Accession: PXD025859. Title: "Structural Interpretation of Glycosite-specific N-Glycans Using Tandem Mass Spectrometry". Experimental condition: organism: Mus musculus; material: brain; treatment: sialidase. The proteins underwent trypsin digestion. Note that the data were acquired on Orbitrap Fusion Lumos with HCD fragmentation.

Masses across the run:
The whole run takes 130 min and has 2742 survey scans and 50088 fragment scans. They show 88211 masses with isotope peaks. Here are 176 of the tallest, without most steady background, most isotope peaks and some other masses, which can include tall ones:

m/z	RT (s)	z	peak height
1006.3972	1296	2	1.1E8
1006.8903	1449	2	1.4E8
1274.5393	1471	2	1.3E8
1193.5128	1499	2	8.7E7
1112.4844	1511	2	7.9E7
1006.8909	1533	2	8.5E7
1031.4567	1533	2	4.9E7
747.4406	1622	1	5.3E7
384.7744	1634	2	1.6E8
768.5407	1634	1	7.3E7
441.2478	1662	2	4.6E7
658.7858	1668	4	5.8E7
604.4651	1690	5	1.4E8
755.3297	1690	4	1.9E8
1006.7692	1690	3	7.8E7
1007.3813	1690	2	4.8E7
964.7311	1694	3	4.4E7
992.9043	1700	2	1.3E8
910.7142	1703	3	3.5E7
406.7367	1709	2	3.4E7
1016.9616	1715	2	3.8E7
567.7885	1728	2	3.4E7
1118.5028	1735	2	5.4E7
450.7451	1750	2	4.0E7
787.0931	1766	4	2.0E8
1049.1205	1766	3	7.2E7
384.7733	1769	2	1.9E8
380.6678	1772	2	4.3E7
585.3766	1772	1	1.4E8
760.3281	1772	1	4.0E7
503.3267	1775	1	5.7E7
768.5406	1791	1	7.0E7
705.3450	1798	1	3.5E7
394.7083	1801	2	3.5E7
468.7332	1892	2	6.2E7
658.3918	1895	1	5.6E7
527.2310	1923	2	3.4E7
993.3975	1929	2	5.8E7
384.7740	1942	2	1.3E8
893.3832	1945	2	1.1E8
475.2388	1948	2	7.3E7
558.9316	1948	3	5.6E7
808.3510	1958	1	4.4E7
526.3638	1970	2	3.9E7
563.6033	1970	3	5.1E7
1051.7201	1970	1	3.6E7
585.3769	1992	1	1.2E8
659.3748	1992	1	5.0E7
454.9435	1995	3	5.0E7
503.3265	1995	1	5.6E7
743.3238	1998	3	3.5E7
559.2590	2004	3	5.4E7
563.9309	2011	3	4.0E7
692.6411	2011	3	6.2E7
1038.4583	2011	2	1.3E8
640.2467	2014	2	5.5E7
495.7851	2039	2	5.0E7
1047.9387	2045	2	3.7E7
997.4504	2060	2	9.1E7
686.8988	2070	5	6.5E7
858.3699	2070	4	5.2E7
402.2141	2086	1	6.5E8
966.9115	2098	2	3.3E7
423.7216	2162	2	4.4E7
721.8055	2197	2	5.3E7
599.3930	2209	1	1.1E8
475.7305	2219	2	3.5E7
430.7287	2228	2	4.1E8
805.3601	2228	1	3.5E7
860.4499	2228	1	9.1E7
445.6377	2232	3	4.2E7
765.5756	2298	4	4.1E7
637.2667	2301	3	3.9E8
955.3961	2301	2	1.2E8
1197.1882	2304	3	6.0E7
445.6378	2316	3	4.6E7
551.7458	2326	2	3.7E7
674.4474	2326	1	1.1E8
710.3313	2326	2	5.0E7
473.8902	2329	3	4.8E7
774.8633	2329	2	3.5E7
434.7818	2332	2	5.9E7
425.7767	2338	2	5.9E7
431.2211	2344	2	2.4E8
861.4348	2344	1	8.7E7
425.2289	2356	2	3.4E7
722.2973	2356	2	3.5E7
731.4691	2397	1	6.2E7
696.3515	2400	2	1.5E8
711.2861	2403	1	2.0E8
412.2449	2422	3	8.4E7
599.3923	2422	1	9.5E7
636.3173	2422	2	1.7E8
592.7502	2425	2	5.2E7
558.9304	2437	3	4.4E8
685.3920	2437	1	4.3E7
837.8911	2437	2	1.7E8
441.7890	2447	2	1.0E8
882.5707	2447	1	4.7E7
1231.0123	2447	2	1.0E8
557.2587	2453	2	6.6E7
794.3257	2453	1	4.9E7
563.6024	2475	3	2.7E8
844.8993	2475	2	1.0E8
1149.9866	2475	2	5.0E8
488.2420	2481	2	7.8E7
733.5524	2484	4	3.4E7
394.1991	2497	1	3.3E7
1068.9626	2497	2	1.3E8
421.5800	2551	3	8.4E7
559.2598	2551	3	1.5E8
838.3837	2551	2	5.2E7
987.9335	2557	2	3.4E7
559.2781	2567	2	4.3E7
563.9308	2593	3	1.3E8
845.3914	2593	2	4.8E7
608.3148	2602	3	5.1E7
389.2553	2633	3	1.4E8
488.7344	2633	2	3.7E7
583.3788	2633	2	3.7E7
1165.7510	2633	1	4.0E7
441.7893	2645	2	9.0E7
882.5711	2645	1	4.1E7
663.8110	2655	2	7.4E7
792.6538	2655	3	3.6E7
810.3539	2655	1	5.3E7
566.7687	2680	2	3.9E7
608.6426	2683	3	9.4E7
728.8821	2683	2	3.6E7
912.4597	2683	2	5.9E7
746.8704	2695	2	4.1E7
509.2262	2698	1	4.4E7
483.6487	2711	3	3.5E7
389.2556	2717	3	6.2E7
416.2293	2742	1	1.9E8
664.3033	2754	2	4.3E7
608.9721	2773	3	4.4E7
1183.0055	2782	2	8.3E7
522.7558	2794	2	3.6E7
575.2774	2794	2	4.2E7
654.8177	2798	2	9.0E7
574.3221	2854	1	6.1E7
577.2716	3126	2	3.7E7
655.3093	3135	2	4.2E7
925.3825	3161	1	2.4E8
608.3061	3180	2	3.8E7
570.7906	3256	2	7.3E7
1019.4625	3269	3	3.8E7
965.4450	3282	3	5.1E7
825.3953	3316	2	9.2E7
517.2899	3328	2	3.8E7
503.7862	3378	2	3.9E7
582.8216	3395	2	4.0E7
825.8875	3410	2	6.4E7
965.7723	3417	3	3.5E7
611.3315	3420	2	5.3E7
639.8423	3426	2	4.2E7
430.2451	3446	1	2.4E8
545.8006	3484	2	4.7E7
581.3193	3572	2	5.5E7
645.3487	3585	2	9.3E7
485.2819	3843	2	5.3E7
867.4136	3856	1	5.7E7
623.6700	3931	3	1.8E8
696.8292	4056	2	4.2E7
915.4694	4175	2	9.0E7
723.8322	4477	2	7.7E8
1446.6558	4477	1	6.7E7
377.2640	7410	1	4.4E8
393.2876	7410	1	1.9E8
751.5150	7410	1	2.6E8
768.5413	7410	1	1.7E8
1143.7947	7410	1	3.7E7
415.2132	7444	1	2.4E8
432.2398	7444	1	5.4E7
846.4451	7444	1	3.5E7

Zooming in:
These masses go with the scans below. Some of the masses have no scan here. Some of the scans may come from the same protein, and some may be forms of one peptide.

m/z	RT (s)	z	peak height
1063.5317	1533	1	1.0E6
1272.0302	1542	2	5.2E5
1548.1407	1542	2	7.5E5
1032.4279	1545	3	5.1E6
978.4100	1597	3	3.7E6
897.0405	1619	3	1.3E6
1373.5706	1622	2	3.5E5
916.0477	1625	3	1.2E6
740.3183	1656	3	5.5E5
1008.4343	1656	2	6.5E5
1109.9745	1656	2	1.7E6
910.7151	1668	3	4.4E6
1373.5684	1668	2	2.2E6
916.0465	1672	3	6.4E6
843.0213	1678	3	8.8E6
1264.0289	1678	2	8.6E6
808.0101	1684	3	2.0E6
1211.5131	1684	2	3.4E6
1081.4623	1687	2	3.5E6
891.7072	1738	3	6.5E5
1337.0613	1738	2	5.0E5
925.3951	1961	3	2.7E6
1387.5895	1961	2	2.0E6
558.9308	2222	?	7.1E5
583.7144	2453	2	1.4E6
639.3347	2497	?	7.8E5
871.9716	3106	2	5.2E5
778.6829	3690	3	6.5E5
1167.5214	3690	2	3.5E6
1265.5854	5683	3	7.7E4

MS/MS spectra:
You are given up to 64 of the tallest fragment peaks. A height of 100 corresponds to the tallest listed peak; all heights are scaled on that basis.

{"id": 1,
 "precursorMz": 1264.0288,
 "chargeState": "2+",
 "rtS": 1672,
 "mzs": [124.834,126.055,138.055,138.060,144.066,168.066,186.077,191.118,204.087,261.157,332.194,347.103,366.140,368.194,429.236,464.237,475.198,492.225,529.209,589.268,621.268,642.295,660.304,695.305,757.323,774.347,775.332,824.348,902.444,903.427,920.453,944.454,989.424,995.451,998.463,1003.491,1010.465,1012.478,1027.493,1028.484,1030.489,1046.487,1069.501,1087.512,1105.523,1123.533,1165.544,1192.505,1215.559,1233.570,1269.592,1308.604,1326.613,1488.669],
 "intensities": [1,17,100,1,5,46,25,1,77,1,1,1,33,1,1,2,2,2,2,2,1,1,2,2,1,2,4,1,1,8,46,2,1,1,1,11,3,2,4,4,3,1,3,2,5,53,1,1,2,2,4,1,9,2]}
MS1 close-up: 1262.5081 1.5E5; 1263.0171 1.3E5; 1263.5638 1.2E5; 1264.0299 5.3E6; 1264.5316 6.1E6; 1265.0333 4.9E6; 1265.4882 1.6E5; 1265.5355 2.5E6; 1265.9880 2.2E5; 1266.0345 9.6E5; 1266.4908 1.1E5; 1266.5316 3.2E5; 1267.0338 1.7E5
Peak labels: 261.157 (y2 +NK) | 332.194 (y3 +A) | 492.225 (y4 +C(cam)) | 621.268 (y5 +E) | 429.236 (b4) | 589.268 (b5 +C(cam)) | 660.304 (b6 +A) | 774.347 (b7 +N) | 475.198 (y4-NH3) | 642.295 (b6-H2O) | 757.323 (b7-NH3) | 138.055 (HexNAc fragment oxonium) | 144.066 (HexNAc fragment oxonium) | 168.066 (HexNAc-2H2O oxonium) | 186.077 (HexNAc-H2O oxonium) | 204.087 (HexNAc oxonium) | 366.140 (HexHexNAc oxonium) | 920.453 (Y0) | 1123.533 (Y1) | 1269.592 (Y1+Fuc) | 1326.613 (Y2) | 1488.669 (Y3)
Candidates, best first: {"LSVEC(cam)AN(HexNAc4Hex4Fuc1)K": "90%"}
Source protein: Synaptophysin (Syp, Q62277)

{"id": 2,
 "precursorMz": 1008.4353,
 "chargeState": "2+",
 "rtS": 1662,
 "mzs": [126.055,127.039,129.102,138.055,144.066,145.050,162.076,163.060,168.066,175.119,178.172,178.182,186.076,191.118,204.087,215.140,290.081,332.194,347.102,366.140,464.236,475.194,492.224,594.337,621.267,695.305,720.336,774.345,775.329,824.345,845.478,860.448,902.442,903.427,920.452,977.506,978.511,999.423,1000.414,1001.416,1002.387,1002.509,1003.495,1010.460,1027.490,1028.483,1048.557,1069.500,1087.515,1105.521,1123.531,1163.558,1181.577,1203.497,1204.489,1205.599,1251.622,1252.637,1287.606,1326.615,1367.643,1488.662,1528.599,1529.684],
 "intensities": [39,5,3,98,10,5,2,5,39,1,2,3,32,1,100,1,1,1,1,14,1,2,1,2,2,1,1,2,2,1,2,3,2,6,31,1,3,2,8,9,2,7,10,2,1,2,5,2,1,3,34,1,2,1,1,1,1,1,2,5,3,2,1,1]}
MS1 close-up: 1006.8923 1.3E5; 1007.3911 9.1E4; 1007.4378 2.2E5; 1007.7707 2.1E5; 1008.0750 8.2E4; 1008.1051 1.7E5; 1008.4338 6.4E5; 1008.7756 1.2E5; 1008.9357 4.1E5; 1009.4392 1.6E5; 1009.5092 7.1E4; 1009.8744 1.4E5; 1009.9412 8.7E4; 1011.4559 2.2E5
Peak labels: 332.194 (y3 +ANK) | 492.224 (y4 +C(cam)) | 621.267 (y5 +E) | 720.336 (y6 +V) | 774.345 (b7) | 129.102 (y1-H2O) | 475.194 (y4-NH3) | 138.055 (HexNAc fragment oxonium) | 144.066 (HexNAc fragment oxonium) | 168.066 (HexNAc-2H2O oxonium) | 186.076 (HexNAc-H2O oxonium) | 204.087 (HexNAc oxonium) | 366.140 (HexHexNAc oxonium) | 920.452 (Y0) | 1123.531 (Y1) | 1326.615 (Y2) | 1488.662 (Y3) | 290.081 (int EC(cam))
Candidates, best first: {"LSVEC(cam)ANK with an N-glycan of about 1095 Da, composition not settled": "90%"}
Source protein: Synaptophysin (Syp, Q62277)

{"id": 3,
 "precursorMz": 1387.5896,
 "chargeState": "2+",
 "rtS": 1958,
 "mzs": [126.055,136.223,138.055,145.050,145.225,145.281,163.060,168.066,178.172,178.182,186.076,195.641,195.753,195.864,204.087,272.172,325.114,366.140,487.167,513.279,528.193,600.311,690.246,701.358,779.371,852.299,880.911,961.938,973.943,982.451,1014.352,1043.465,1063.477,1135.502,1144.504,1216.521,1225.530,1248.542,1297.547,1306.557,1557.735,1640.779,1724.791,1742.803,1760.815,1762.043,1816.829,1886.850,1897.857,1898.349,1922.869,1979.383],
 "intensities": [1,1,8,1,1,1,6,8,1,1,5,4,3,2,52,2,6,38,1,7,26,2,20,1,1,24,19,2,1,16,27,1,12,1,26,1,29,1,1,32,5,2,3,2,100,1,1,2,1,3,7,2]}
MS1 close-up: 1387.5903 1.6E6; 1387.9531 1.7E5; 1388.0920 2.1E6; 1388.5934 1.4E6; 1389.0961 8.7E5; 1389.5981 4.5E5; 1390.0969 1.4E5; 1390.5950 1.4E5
Peak labels: 272.172 (y2 +PR) | 513.279 (y5 +PGS) | 600.311 (y6 +S) | 701.358 (y7 +T) | 138.055 (HexNAc fragment oxonium) | 168.066 (HexNAc-2H2O oxonium) | 186.076 (HexNAc-H2O oxonium) | 204.087 (HexNAc oxonium) | 366.140 (HexHexNAc oxonium) | 528.193 (Hex2HexNAc oxonium) | 779.371 (Y0 2+) | 880.911 (Y1 2+) | 982.451 (Y2 2+) | 1063.477 (Y3 2+) | 1144.504 (Y4 2+) | 1225.530 (Y5 2+) | 1557.735 (Y0) | 1760.815 (Y1)
Candidates, best first: {"VIC(cam)TGPN(HexNAc2Hex5)DTSPGSPR": "90%"}
Source protein: Glutamate receptor ionotropic, NMDA 1 (Grin1, P35438)

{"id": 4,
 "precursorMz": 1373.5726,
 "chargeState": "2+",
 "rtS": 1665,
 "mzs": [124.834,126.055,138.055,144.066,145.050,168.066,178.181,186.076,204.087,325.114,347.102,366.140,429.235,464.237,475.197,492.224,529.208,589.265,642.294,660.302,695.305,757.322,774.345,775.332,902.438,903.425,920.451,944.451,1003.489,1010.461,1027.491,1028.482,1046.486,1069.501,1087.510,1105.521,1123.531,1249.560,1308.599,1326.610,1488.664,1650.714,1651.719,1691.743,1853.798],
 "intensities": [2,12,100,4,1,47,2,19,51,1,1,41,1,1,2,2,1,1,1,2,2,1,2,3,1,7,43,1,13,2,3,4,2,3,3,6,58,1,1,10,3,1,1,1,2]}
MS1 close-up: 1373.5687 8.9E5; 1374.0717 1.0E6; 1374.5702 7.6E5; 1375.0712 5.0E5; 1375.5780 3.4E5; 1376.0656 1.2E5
Peak labels: 492.224 (y4) | 429.235 (b4) | 589.265 (b5 +C(cam)) | 660.302 (b6 +A) | 774.345 (b7 +N) | 475.197 (y4-NH3) | 642.294 (b6-H2O) | 757.322 (b7-NH3) | 138.055 (HexNAc fragment oxonium) | 144.066 (HexNAc fragment oxonium) | 168.066 (HexNAc-2H2O oxonium) | 186.076 (HexNAc-H2O oxonium) | 204.087 (HexNAc oxonium) | 366.140 (HexHexNAc oxonium) | 920.451 (Y0) | 1123.531 (Y1) | 1326.610 (Y2) | 1488.664 (Y3) | 1650.714 (Y4) | 1651.719 (Y4 isotope)
Candidates, best first: {"LSVEC(cam)ANK carrying about 1826 Da of N-glycan of unsettled composition": "90%"}
Source protein: Synaptophysin (Syp, Q62277)

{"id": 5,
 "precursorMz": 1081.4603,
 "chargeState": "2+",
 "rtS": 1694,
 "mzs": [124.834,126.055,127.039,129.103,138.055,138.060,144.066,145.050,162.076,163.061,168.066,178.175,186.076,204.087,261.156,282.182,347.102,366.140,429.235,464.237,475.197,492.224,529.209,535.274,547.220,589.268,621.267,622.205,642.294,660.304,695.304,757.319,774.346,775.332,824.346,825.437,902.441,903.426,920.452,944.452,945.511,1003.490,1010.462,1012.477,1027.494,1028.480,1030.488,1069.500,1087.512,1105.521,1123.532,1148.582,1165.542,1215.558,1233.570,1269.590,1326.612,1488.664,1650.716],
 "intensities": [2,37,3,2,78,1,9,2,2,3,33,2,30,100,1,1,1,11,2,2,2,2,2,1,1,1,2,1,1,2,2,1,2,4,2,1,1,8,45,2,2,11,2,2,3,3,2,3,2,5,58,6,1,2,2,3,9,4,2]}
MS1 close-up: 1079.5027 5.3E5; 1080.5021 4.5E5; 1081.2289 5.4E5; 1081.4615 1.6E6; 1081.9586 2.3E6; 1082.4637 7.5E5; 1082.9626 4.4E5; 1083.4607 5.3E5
Peak labels: 261.156 (y2 +NK) | 492.224 (y4 +C(cam)A) | 621.267 (y5 +E) | 429.235 (b4) | 589.268 (b5 +C(cam)) | 660.304 (b6 +A) | 774.346 (b7 +N) | 129.103 (y1-H2O) | 475.197 (y4-NH3) | 282.182 (b3-H2O) | 642.294 (b6-H2O) | 757.319 (b7-NH3) | 138.055 (HexNAc fragment oxonium) | 144.066 (HexNAc fragment oxonium) | 168.066 (HexNAc-2H2O oxonium) | 186.076 (HexNAc-H2O oxonium) | 204.087 (HexNAc oxonium) | 366.140 (HexHexNAc oxonium) | 920.452 (Y0) | 1123.532 (Y1) | 1269.590 (Y1+Fuc) | 1326.612 (Y2) | 1488.664 (Y3) | 1650.716 (Y4)
Candidates, best first: {"LSVEC(cam)AN(HexNAc3Hex3Fuc1)K": "90%"}
Source protein: Synaptophysin (Syp, Q62277)

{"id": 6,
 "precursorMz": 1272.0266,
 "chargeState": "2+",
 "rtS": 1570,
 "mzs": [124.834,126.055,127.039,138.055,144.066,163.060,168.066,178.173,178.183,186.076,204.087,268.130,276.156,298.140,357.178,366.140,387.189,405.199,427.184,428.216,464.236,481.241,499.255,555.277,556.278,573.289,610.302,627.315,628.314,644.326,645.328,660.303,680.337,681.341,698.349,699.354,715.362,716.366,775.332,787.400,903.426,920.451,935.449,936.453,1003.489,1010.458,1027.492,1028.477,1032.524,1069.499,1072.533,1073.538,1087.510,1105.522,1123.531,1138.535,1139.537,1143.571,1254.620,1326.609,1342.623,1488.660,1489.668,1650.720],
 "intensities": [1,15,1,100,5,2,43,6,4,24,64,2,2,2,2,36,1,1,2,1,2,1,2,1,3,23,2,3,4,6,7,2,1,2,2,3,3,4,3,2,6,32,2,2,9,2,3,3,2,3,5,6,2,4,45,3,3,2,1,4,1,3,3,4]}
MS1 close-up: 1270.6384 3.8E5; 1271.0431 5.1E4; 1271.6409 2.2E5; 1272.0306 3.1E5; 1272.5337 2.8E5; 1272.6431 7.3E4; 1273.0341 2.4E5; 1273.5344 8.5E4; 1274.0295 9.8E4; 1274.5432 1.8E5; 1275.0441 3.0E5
Peak labels: none
Candidates, best first: no reliable match

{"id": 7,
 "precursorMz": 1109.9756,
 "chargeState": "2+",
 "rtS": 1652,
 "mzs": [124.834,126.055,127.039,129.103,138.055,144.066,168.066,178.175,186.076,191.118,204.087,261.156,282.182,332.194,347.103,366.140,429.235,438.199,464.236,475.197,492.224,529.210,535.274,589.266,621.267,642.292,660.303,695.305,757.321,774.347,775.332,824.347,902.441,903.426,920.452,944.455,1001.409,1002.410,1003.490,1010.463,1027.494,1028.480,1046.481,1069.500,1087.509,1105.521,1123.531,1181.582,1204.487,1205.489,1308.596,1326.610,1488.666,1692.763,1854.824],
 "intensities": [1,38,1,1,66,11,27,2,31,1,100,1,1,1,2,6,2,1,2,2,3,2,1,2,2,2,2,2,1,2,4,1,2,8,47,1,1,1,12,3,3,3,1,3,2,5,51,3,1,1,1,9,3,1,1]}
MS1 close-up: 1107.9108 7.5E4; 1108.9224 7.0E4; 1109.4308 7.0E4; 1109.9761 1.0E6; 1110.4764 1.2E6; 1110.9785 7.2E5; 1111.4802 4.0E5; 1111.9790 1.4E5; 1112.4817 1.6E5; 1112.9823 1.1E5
Peak labels: 261.156 (y2 +NK) | 332.194 (y3 +A) | 492.224 (y4 +C(cam)) | 621.267 (y5 +E) | 429.235 (b4) | 589.266 (b5 +C(cam)) | 660.303 (b6 +A) | 774.347 (b7 +N) | 129.103 (y1-H2O) | 475.197 (y4-NH3) | 282.182 (b3-H2O) | 642.292 (b6-H2O) | 757.321 (b7-NH3) | 138.055 (HexNAc fragment oxonium) | 144.066 (HexNAc fragment oxonium) | 168.066 (HexNAc-2H2O oxonium) | 186.076 (HexNAc-H2O oxonium) | 204.087 (HexNAc oxonium) | 366.140 (HexHexNAc oxonium) | 920.452 (Y0) | 1123.531 (Y1) | 1326.610 (Y2) | 1488.666 (Y3)
Candidates, best first: {"LSVEC(cam)ANK plus an N-glycan near 1298 Da; its composition is open": "90%"}
Source protein: Synaptophysin (Syp, Q62277)

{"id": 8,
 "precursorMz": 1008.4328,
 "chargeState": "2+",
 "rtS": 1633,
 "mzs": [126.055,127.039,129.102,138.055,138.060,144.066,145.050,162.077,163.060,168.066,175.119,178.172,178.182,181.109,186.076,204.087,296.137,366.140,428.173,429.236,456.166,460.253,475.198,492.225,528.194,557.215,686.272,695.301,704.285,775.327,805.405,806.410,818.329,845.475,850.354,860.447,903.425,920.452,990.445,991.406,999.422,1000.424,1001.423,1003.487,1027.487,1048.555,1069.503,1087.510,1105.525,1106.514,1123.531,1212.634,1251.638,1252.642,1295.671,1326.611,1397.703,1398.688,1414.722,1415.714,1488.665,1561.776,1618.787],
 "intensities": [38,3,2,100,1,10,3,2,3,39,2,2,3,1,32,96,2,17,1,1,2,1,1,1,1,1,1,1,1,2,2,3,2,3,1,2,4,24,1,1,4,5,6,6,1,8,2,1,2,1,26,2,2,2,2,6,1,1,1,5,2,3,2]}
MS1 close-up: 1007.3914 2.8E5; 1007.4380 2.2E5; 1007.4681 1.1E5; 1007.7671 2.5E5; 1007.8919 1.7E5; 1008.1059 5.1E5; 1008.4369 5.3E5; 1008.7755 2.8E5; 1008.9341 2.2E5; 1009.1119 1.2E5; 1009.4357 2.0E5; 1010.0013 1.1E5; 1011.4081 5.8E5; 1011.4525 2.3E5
Peak labels: none
Candidates, best first: unidentified

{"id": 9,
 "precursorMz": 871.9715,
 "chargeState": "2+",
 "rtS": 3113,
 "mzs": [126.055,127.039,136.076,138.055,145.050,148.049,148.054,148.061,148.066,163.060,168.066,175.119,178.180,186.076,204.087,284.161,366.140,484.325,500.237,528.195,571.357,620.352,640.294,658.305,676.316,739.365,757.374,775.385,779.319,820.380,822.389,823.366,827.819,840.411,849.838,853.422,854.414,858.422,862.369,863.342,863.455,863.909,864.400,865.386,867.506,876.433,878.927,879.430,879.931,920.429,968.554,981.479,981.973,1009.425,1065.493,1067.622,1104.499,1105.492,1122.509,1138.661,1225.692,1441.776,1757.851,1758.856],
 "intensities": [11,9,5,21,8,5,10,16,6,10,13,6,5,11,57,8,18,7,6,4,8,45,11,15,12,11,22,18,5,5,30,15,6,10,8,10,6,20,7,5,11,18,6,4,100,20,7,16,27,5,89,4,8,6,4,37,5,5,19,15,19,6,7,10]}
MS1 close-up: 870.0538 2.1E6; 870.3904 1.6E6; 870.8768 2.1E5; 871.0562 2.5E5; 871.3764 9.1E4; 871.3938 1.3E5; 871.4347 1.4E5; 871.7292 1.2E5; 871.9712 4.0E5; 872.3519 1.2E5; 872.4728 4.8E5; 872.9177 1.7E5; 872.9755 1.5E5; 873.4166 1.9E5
Peak labels: 175.119 (y1 +R) | 484.325 (y4 +PVL) | 571.357 (y5 +S) | 867.506 (y8 +PAQ) | 968.554 (y9 +T) | 1067.622 (y10 +V) | 1138.661 (y11 +A) | 1225.692 (y12 +S) | 1441.776 (y14 +SE) | 676.316 (b7) | 775.385 (b8 +V) | 876.433 (b9 +T) | 284.161 (b3-H2O) | 500.237 (b5-H2O) | 658.305 (b7-H2O) | 757.374 (b8-H2O) | 858.422 (b9-H2O) | 863.455 (p-NH3 2+)
Candidates, best first: {"TTVSESAVTPAQSPVLR": "99%"}
Source protein: Polypyrimidine tract-binding protein 2 (Ptbp2, Q91Z31)

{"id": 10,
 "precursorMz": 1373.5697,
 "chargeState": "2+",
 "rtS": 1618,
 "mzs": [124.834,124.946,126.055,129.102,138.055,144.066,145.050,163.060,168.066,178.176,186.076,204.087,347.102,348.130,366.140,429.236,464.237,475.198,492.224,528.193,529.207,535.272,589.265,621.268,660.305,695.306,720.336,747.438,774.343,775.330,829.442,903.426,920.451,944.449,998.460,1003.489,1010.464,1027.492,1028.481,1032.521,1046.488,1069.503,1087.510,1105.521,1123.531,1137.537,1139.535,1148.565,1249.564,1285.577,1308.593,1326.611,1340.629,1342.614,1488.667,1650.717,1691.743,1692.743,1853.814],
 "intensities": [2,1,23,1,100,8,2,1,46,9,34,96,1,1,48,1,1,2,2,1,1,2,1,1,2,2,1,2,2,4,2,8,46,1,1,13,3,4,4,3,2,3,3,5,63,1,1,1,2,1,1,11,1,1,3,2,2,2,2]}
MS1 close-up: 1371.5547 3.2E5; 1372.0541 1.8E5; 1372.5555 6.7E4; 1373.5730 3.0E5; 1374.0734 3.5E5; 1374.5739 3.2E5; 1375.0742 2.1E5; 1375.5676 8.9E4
Peak labels: 492.224 (y4) | 621.268 (y5 +E) | 720.336 (y6 +V) | 429.236 (b4) | 589.265 (b5 +C(cam)) | 660.305 (b6 +A) | 774.343 (b7 +N) | 129.102 (y1-H2O) | 475.198 (y4-NH3) | 138.055 (HexNAc fragment oxonium) | 144.066 (HexNAc fragment oxonium) | 168.066 (HexNAc-2H2O oxonium) | 186.076 (HexNAc-H2O oxonium) | 204.087 (HexNAc oxonium) | 366.140 (HexHexNAc oxonium) | 528.193 (Hex2HexNAc oxonium) | 920.451 (Y0) | 1123.531 (Y1) | 1326.611 (Y2) | 1488.667 (Y3) | 1650.717 (Y4)
Candidates, best first: {"LSVEC(cam)ANK with an N-glycan of about 1826 Da, composition not settled": "90%"}
Source protein: Synaptophysin (Syp, Q62277)

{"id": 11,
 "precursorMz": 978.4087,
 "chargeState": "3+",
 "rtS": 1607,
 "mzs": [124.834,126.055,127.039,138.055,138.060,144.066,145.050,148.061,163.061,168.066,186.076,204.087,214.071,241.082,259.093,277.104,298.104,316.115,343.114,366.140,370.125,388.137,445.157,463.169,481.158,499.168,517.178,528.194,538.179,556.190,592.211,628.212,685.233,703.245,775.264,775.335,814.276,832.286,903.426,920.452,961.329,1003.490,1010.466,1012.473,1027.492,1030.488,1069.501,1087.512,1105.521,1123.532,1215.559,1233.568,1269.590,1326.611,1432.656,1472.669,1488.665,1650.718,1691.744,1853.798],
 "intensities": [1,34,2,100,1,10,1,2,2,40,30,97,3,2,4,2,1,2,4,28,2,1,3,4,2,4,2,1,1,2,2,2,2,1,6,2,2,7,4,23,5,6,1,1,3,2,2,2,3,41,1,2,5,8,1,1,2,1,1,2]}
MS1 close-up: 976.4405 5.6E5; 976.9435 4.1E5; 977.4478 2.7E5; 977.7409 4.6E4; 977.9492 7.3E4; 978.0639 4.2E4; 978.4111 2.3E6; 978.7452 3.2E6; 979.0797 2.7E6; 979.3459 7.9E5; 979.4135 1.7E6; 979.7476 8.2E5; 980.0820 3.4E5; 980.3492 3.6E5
Peak labels: none
Candidates, best first: none found

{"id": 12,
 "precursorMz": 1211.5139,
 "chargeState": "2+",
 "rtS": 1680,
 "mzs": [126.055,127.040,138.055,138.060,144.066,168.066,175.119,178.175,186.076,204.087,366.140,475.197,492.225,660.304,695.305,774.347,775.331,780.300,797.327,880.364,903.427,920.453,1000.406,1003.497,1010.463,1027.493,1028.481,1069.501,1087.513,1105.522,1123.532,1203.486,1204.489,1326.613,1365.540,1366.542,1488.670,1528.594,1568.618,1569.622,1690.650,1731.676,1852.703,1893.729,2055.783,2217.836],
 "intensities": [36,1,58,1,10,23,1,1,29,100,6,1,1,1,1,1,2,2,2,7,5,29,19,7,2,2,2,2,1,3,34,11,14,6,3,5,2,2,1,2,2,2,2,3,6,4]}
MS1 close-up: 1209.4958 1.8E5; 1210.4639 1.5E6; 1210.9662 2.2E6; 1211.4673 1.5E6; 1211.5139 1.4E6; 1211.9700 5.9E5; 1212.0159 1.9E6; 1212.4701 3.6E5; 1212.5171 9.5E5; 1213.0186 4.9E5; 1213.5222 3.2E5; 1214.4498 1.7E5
Peak labels: 492.225 (y4) | 660.304 (b6) | 774.347 (b7 +N) | 475.197 (y4-NH3) | 138.055 (HexNAc fragment oxonium) | 144.066 (HexNAc fragment oxonium) | 168.066 (HexNAc-2H2O oxonium) | 186.076 (HexNAc-H2O oxonium) | 204.087 (HexNAc oxonium) | 366.140 (HexHexNAc oxonium) | 920.453 (Y0) | 1123.532 (Y1) | 1326.613 (Y2) | 1488.670 (Y3)
Candidates, best first: {"LSVEC(cam)AN(HexNAc5Hex3)K": "90%"}
Source protein: Synaptophysin (Syp, Q62277)

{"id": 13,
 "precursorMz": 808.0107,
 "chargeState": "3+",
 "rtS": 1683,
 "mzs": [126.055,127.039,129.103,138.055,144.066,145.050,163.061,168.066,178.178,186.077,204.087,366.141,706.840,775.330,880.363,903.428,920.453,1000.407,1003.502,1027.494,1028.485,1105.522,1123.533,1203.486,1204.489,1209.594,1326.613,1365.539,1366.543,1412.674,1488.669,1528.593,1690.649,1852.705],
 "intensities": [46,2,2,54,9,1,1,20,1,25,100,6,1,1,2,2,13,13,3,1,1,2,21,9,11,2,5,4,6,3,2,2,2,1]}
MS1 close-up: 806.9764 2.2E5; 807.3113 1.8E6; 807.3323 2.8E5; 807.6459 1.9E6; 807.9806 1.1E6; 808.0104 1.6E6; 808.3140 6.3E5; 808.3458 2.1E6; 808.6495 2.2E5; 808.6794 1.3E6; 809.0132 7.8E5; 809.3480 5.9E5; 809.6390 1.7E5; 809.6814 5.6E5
Peak labels: none
Candidates, best first: unidentified

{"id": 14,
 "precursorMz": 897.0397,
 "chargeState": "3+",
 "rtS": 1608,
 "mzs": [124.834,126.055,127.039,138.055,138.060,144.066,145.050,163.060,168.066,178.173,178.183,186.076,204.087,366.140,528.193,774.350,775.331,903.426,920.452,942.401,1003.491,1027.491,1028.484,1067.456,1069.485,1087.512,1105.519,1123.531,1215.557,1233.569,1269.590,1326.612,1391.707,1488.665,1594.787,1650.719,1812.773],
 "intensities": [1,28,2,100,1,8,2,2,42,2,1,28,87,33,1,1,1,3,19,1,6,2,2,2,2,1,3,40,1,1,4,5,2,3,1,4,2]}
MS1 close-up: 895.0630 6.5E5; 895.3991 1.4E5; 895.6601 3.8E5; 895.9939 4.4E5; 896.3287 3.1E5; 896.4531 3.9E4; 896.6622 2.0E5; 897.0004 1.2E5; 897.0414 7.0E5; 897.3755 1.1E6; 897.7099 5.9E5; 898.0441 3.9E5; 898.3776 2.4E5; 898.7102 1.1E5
Peak labels: none
Candidates, best first: unidentified

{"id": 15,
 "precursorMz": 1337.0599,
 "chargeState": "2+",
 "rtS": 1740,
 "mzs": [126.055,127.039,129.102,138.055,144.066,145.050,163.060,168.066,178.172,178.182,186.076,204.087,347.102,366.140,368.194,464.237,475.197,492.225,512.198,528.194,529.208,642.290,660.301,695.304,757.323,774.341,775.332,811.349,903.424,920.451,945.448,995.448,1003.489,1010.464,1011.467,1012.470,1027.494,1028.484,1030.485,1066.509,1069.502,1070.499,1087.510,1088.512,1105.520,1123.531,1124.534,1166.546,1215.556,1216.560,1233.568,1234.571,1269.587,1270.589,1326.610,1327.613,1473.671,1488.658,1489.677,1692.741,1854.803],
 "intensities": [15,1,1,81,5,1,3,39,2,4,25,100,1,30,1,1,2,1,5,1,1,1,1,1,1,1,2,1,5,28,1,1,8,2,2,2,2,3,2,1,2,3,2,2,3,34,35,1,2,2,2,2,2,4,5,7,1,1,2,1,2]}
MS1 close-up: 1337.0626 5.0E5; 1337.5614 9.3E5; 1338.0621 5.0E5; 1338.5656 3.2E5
Peak labels: 492.225 (y4) | 660.301 (b6) | 774.341 (b7 +N) | 129.102 (y1-H2O) | 475.197 (y4-NH3) | 642.290 (b6-H2O) | 757.323 (b7-NH3) | 138.055 (HexNAc fragment oxonium) | 144.066 (HexNAc fragment oxonium) | 168.066 (HexNAc-2H2O oxonium) | 186.076 (HexNAc-H2O oxonium) | 204.087 (HexNAc oxonium) | 366.140 (HexHexNAc oxonium) | 512.198 (HexHexNAcFuc oxonium) | 528.194 (Hex2HexNAc oxonium) | 920.451 (Y0) | 1123.531 (Y1) | 1269.587 (Y1+Fuc) | 1326.610 (Y2) | 1488.658 (Y3) | 1124.534 (Y1 isotope) | 1327.613 (Y2 isotope)
Candidates, best first: {"LSVEC(cam)ANK carrying about 1753 Da of N-glycan of unsettled composition": "90%"}
Source protein: Synaptophysin (Syp, Q62277)

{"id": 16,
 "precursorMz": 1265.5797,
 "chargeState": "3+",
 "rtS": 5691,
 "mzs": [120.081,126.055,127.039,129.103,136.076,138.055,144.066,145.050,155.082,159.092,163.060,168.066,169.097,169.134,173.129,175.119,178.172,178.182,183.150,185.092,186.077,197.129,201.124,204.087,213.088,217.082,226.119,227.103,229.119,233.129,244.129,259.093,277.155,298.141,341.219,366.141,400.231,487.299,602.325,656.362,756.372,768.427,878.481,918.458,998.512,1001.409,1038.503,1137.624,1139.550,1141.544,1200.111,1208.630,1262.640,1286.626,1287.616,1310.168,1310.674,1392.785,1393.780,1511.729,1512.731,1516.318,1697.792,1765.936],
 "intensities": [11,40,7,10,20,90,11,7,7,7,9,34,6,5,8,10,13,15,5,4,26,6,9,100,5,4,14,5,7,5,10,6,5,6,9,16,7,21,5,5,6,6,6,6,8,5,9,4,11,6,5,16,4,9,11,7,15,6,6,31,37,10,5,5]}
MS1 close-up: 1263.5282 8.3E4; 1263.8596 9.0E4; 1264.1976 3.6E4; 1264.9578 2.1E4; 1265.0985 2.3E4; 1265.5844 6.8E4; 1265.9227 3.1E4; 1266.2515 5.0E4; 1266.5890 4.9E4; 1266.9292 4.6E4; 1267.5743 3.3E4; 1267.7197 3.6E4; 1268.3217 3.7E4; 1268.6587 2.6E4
Peak labels: none
Candidates, best first: not identified

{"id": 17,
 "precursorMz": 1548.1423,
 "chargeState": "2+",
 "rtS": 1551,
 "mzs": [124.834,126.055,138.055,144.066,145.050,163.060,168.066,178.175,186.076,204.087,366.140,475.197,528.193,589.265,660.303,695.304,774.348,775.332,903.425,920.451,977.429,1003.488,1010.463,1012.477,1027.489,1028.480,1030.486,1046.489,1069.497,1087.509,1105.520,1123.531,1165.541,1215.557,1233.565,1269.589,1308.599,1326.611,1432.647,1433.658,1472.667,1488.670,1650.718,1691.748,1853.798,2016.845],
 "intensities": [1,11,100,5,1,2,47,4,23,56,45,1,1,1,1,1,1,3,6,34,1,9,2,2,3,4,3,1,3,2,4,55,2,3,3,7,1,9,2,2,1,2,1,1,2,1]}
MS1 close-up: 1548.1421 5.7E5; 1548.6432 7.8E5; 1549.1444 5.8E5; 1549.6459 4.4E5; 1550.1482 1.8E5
Peak labels: 589.265 (b5) | 660.303 (b6 +A) | 774.348 (b7 +N) | 475.197 (y4-NH3) | 138.055 (HexNAc fragment oxonium) | 144.066 (HexNAc fragment oxonium) | 168.066 (HexNAc-2H2O oxonium) | 186.076 (HexNAc-H2O oxonium) | 204.087 (HexNAc oxonium) | 366.140 (HexHexNAc oxonium) | 528.193 (Hex2HexNAc oxonium) | 920.451 (Y0) | 1123.531 (Y1) | 1269.589 (Y1+Fuc) | 1326.611 (Y2) | 1472.667 (Y2+Fuc) | 1488.670 (Y3) | 1650.718 (Y4)
Candidates, best first: {"LSVEC(cam)ANK carrying about 2175 Da of N-glycan of unsettled composition": "90%"}
Source protein: Synaptophysin (Syp, Q62277)

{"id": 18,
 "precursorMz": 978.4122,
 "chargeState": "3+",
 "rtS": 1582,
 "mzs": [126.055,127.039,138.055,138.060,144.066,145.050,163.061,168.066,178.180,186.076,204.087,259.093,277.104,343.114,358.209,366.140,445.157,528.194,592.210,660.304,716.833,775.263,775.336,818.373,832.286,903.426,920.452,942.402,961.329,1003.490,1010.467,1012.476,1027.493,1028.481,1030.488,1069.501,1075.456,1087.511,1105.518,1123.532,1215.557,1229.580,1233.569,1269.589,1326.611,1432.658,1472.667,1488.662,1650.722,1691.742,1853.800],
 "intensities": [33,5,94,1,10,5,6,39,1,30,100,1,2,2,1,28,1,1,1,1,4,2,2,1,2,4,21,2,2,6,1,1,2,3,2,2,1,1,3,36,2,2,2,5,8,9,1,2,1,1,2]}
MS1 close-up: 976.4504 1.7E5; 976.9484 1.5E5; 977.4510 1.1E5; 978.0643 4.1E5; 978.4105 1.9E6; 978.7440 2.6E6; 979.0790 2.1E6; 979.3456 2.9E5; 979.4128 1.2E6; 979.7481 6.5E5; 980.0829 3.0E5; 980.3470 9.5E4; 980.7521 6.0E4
Peak labels: none
Candidates, best first: unidentified

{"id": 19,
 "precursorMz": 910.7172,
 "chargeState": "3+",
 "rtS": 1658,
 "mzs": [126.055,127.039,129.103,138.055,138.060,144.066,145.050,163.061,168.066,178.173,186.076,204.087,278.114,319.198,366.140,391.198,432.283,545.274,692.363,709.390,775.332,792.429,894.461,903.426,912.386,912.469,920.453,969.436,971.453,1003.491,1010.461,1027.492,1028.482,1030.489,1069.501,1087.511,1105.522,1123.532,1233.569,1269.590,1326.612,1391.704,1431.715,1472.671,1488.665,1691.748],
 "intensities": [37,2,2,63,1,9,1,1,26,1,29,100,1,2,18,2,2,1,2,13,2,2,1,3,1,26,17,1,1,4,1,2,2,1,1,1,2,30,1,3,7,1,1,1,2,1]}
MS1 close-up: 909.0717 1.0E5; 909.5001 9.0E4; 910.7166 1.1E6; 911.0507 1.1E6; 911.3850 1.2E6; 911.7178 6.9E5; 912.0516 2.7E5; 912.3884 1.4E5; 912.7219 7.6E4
Peak labels: none
Candidates, best first: not identified

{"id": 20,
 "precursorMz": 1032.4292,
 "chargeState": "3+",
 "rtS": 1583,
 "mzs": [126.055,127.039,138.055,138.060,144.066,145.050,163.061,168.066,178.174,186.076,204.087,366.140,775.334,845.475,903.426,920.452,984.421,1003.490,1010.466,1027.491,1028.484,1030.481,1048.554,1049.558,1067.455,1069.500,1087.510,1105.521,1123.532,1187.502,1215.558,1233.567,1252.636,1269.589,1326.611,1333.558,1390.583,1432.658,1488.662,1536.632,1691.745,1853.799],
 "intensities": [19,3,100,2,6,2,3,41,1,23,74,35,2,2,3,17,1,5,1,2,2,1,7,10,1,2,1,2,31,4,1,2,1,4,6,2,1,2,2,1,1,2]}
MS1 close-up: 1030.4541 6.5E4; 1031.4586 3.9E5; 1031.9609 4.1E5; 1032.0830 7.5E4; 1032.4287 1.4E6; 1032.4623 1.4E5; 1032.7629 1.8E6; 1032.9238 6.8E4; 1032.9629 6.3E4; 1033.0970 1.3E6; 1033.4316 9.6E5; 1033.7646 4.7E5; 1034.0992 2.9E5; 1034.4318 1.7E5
Peak labels: none
Candidates, best first: unknown

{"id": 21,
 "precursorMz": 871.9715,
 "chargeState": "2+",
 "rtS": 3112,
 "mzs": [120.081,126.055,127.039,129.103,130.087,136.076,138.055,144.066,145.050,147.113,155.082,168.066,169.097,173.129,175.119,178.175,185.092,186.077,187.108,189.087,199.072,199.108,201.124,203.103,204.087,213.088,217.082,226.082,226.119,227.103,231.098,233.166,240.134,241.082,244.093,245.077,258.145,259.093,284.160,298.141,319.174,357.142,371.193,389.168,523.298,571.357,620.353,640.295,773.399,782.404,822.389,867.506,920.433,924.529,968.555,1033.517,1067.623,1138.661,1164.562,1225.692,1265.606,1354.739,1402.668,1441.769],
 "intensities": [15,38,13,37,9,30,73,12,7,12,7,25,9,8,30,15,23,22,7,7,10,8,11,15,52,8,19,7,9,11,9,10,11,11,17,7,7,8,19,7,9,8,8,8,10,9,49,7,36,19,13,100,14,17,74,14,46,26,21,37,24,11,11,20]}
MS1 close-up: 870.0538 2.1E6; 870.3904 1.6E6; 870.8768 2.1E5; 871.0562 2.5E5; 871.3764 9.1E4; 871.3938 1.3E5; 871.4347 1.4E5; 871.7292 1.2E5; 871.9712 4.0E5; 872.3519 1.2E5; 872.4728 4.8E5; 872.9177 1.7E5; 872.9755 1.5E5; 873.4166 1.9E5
The same precursor as scan 9 and at about the same time. Shared peaks include that scan's y1, y5, y8, y9, y10, y11, y12 and y14.
Peak labels: 175.119 (y1 +R) | 571.357 (y5) | 867.506 (y8 +PAQ) | 968.555 (y9 +T) | 1067.623 (y10 +V) | 1138.661 (y11 +A) | 1225.692 (y12 +S) | 1354.739 (y13 +E) | 1441.769 (y14 +S) | 203.103 (b2 +TT) | 185.092 (b2-H2O) | 284.160 (b3-H2O) | 371.193 (b4-H2O) | 240.134 (int SAV-H2O) | 258.145 (int SAV)
Candidates, best first: {"TTVSESAVTPAQSPVLR": "99%"}
Source protein: Polypyrimidine tract-binding protein 2 (Ptbp2, Q91Z31)

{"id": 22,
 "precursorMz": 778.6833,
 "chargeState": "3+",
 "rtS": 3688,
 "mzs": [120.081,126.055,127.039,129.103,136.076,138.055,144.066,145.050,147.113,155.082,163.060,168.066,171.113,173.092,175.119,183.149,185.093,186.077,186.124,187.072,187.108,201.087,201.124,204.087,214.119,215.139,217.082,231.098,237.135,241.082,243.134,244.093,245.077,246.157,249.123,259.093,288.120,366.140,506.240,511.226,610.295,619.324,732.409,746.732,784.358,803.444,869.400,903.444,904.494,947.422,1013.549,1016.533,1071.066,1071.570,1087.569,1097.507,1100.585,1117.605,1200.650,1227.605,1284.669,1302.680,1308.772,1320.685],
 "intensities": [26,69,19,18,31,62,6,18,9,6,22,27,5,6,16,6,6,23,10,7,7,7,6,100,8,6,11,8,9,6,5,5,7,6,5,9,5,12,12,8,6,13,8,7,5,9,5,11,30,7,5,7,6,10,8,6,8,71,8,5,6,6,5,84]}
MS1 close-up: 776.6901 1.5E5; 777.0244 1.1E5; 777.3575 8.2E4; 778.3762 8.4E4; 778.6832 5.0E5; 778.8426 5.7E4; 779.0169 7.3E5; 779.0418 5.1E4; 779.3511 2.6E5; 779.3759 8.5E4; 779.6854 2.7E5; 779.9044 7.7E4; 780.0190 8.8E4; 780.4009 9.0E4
Peak labels: 175.119 (y1 +R) | 246.157 (y2 +A) | 506.240 (y4 +ME) | 619.324 (y5 +L) | 732.409 (y6 +L) | 803.444 (y7 +A) | 904.494 (y8 +T) | 214.119 (b2 +NV) | 186.124 (a2) | 138.055 (HexNAc fragment oxonium) | 144.066 (HexNAc fragment oxonium) | 168.066 (HexNAc-2H2O oxonium) | 186.077 (HexNAc-H2O oxonium) | 204.087 (HexNAc oxonium) | 366.140 (HexHexNAc oxonium) | 1117.605 (Y0) | 1320.685 (Y1) | 155.082 (int TA-H2O) | 173.092 (int TA) | 201.087 (int EA) | 201.124 (int VT)
Candidates, best first: {"N(HexNAc2Hex5)VTALLMEAR": "90%"}
Source protein: Glutamate receptor ionotropic, NMDA 1 (Grin1, P35438)

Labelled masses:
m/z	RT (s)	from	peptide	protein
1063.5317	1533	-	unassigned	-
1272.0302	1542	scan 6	unassigned	-
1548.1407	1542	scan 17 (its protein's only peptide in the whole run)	LSVEC(cam)ANK carrying about 2175 Da of N-glycan of unsettled composition	Syp (rests on one peptide)
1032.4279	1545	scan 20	unassigned	-
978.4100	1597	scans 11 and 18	unassigned	-
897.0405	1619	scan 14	unassigned	-
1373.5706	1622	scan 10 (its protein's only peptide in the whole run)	LSVEC(cam)ANK plus an N-glycan near 1826 Da; its composition is open	Syp (rests on one peptide)
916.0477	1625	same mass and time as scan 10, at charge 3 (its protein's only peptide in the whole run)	LSVEC(cam)ANK carrying about 1826 Da of N-glycan of unsettled composition	Syp (rests on one peptide)
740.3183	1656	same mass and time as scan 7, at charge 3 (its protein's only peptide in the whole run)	LSVEC(cam)ANK, glycosylated (about 1298 Da of glycan, composition uncertain)	Syp (rests on one peptide)
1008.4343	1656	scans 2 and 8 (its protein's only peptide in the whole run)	LSVEC(cam)ANK plus an N-glycan near 1095 Da; its composition is open	Syp (rests on one peptide)
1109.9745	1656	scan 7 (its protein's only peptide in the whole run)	LSVEC(cam)ANK plus an N-glycan near 1298 Da; its composition is open	Syp (rests on one peptide)
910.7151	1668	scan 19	unassigned	-
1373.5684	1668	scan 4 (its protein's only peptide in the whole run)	LSVEC(cam)ANK plus an N-glycan near 1826 Da; its composition is open	Syp (rests on one peptide)
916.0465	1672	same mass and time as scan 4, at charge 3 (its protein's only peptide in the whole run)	LSVEC(cam)ANK with an N-glycan of about 1826 Da, composition not settled	Syp (rests on one peptide)
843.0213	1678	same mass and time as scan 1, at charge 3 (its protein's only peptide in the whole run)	LSVEC(cam)AN(HexNAc4Hex4Fuc1)K	Syp (rests on one peptide)
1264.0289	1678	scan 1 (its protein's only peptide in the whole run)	LSVEC(cam)AN(HexNAc4Hex4Fuc1)K	Syp (rests on one peptide)
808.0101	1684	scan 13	unassigned	-
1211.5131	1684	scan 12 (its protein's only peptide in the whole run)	LSVEC(cam)AN(HexNAc5Hex3)K	Syp (rests on one peptide)
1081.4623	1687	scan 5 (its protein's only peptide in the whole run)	LSVEC(cam)AN(HexNAc3Hex3Fuc1)K	Syp (rests on one peptide)
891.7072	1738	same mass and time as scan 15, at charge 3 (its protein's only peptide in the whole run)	LSVEC(cam)ANK, glycosylated (about 1753 Da of glycan, composition uncertain)	Syp (rests on one peptide)
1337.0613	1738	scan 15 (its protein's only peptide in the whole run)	LSVEC(cam)ANK, glycosylated (about 1753 Da of glycan, composition uncertain)	Syp (rests on one peptide)
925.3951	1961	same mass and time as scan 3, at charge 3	VIC(cam)TGPN(HexNAc2Hex5)DTSPGSPR	Grin1
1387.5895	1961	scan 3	VIC(cam)TGPN(HexNAc2Hex5)DTSPGSPR	Grin1
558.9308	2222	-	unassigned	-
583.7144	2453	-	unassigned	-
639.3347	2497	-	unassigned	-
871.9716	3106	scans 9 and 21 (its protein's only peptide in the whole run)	TTVSESAVTPAQSPVLR	Ptbp2 (rests on one peptide)
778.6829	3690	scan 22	N(HexNAc2Hex5)VTALLMEAR	Grin1
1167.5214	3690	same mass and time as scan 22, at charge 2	N(HexNAc2Hex5)VTALLMEAR	Grin1
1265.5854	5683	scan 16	unassigned	-

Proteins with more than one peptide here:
- Scans 3 and 22: 2 peptides of Glutamate receptor ionotropic, NMDA 1 (Grin1, P35438). These scans cover residues 203-212 and 434-448 of its 938 residues.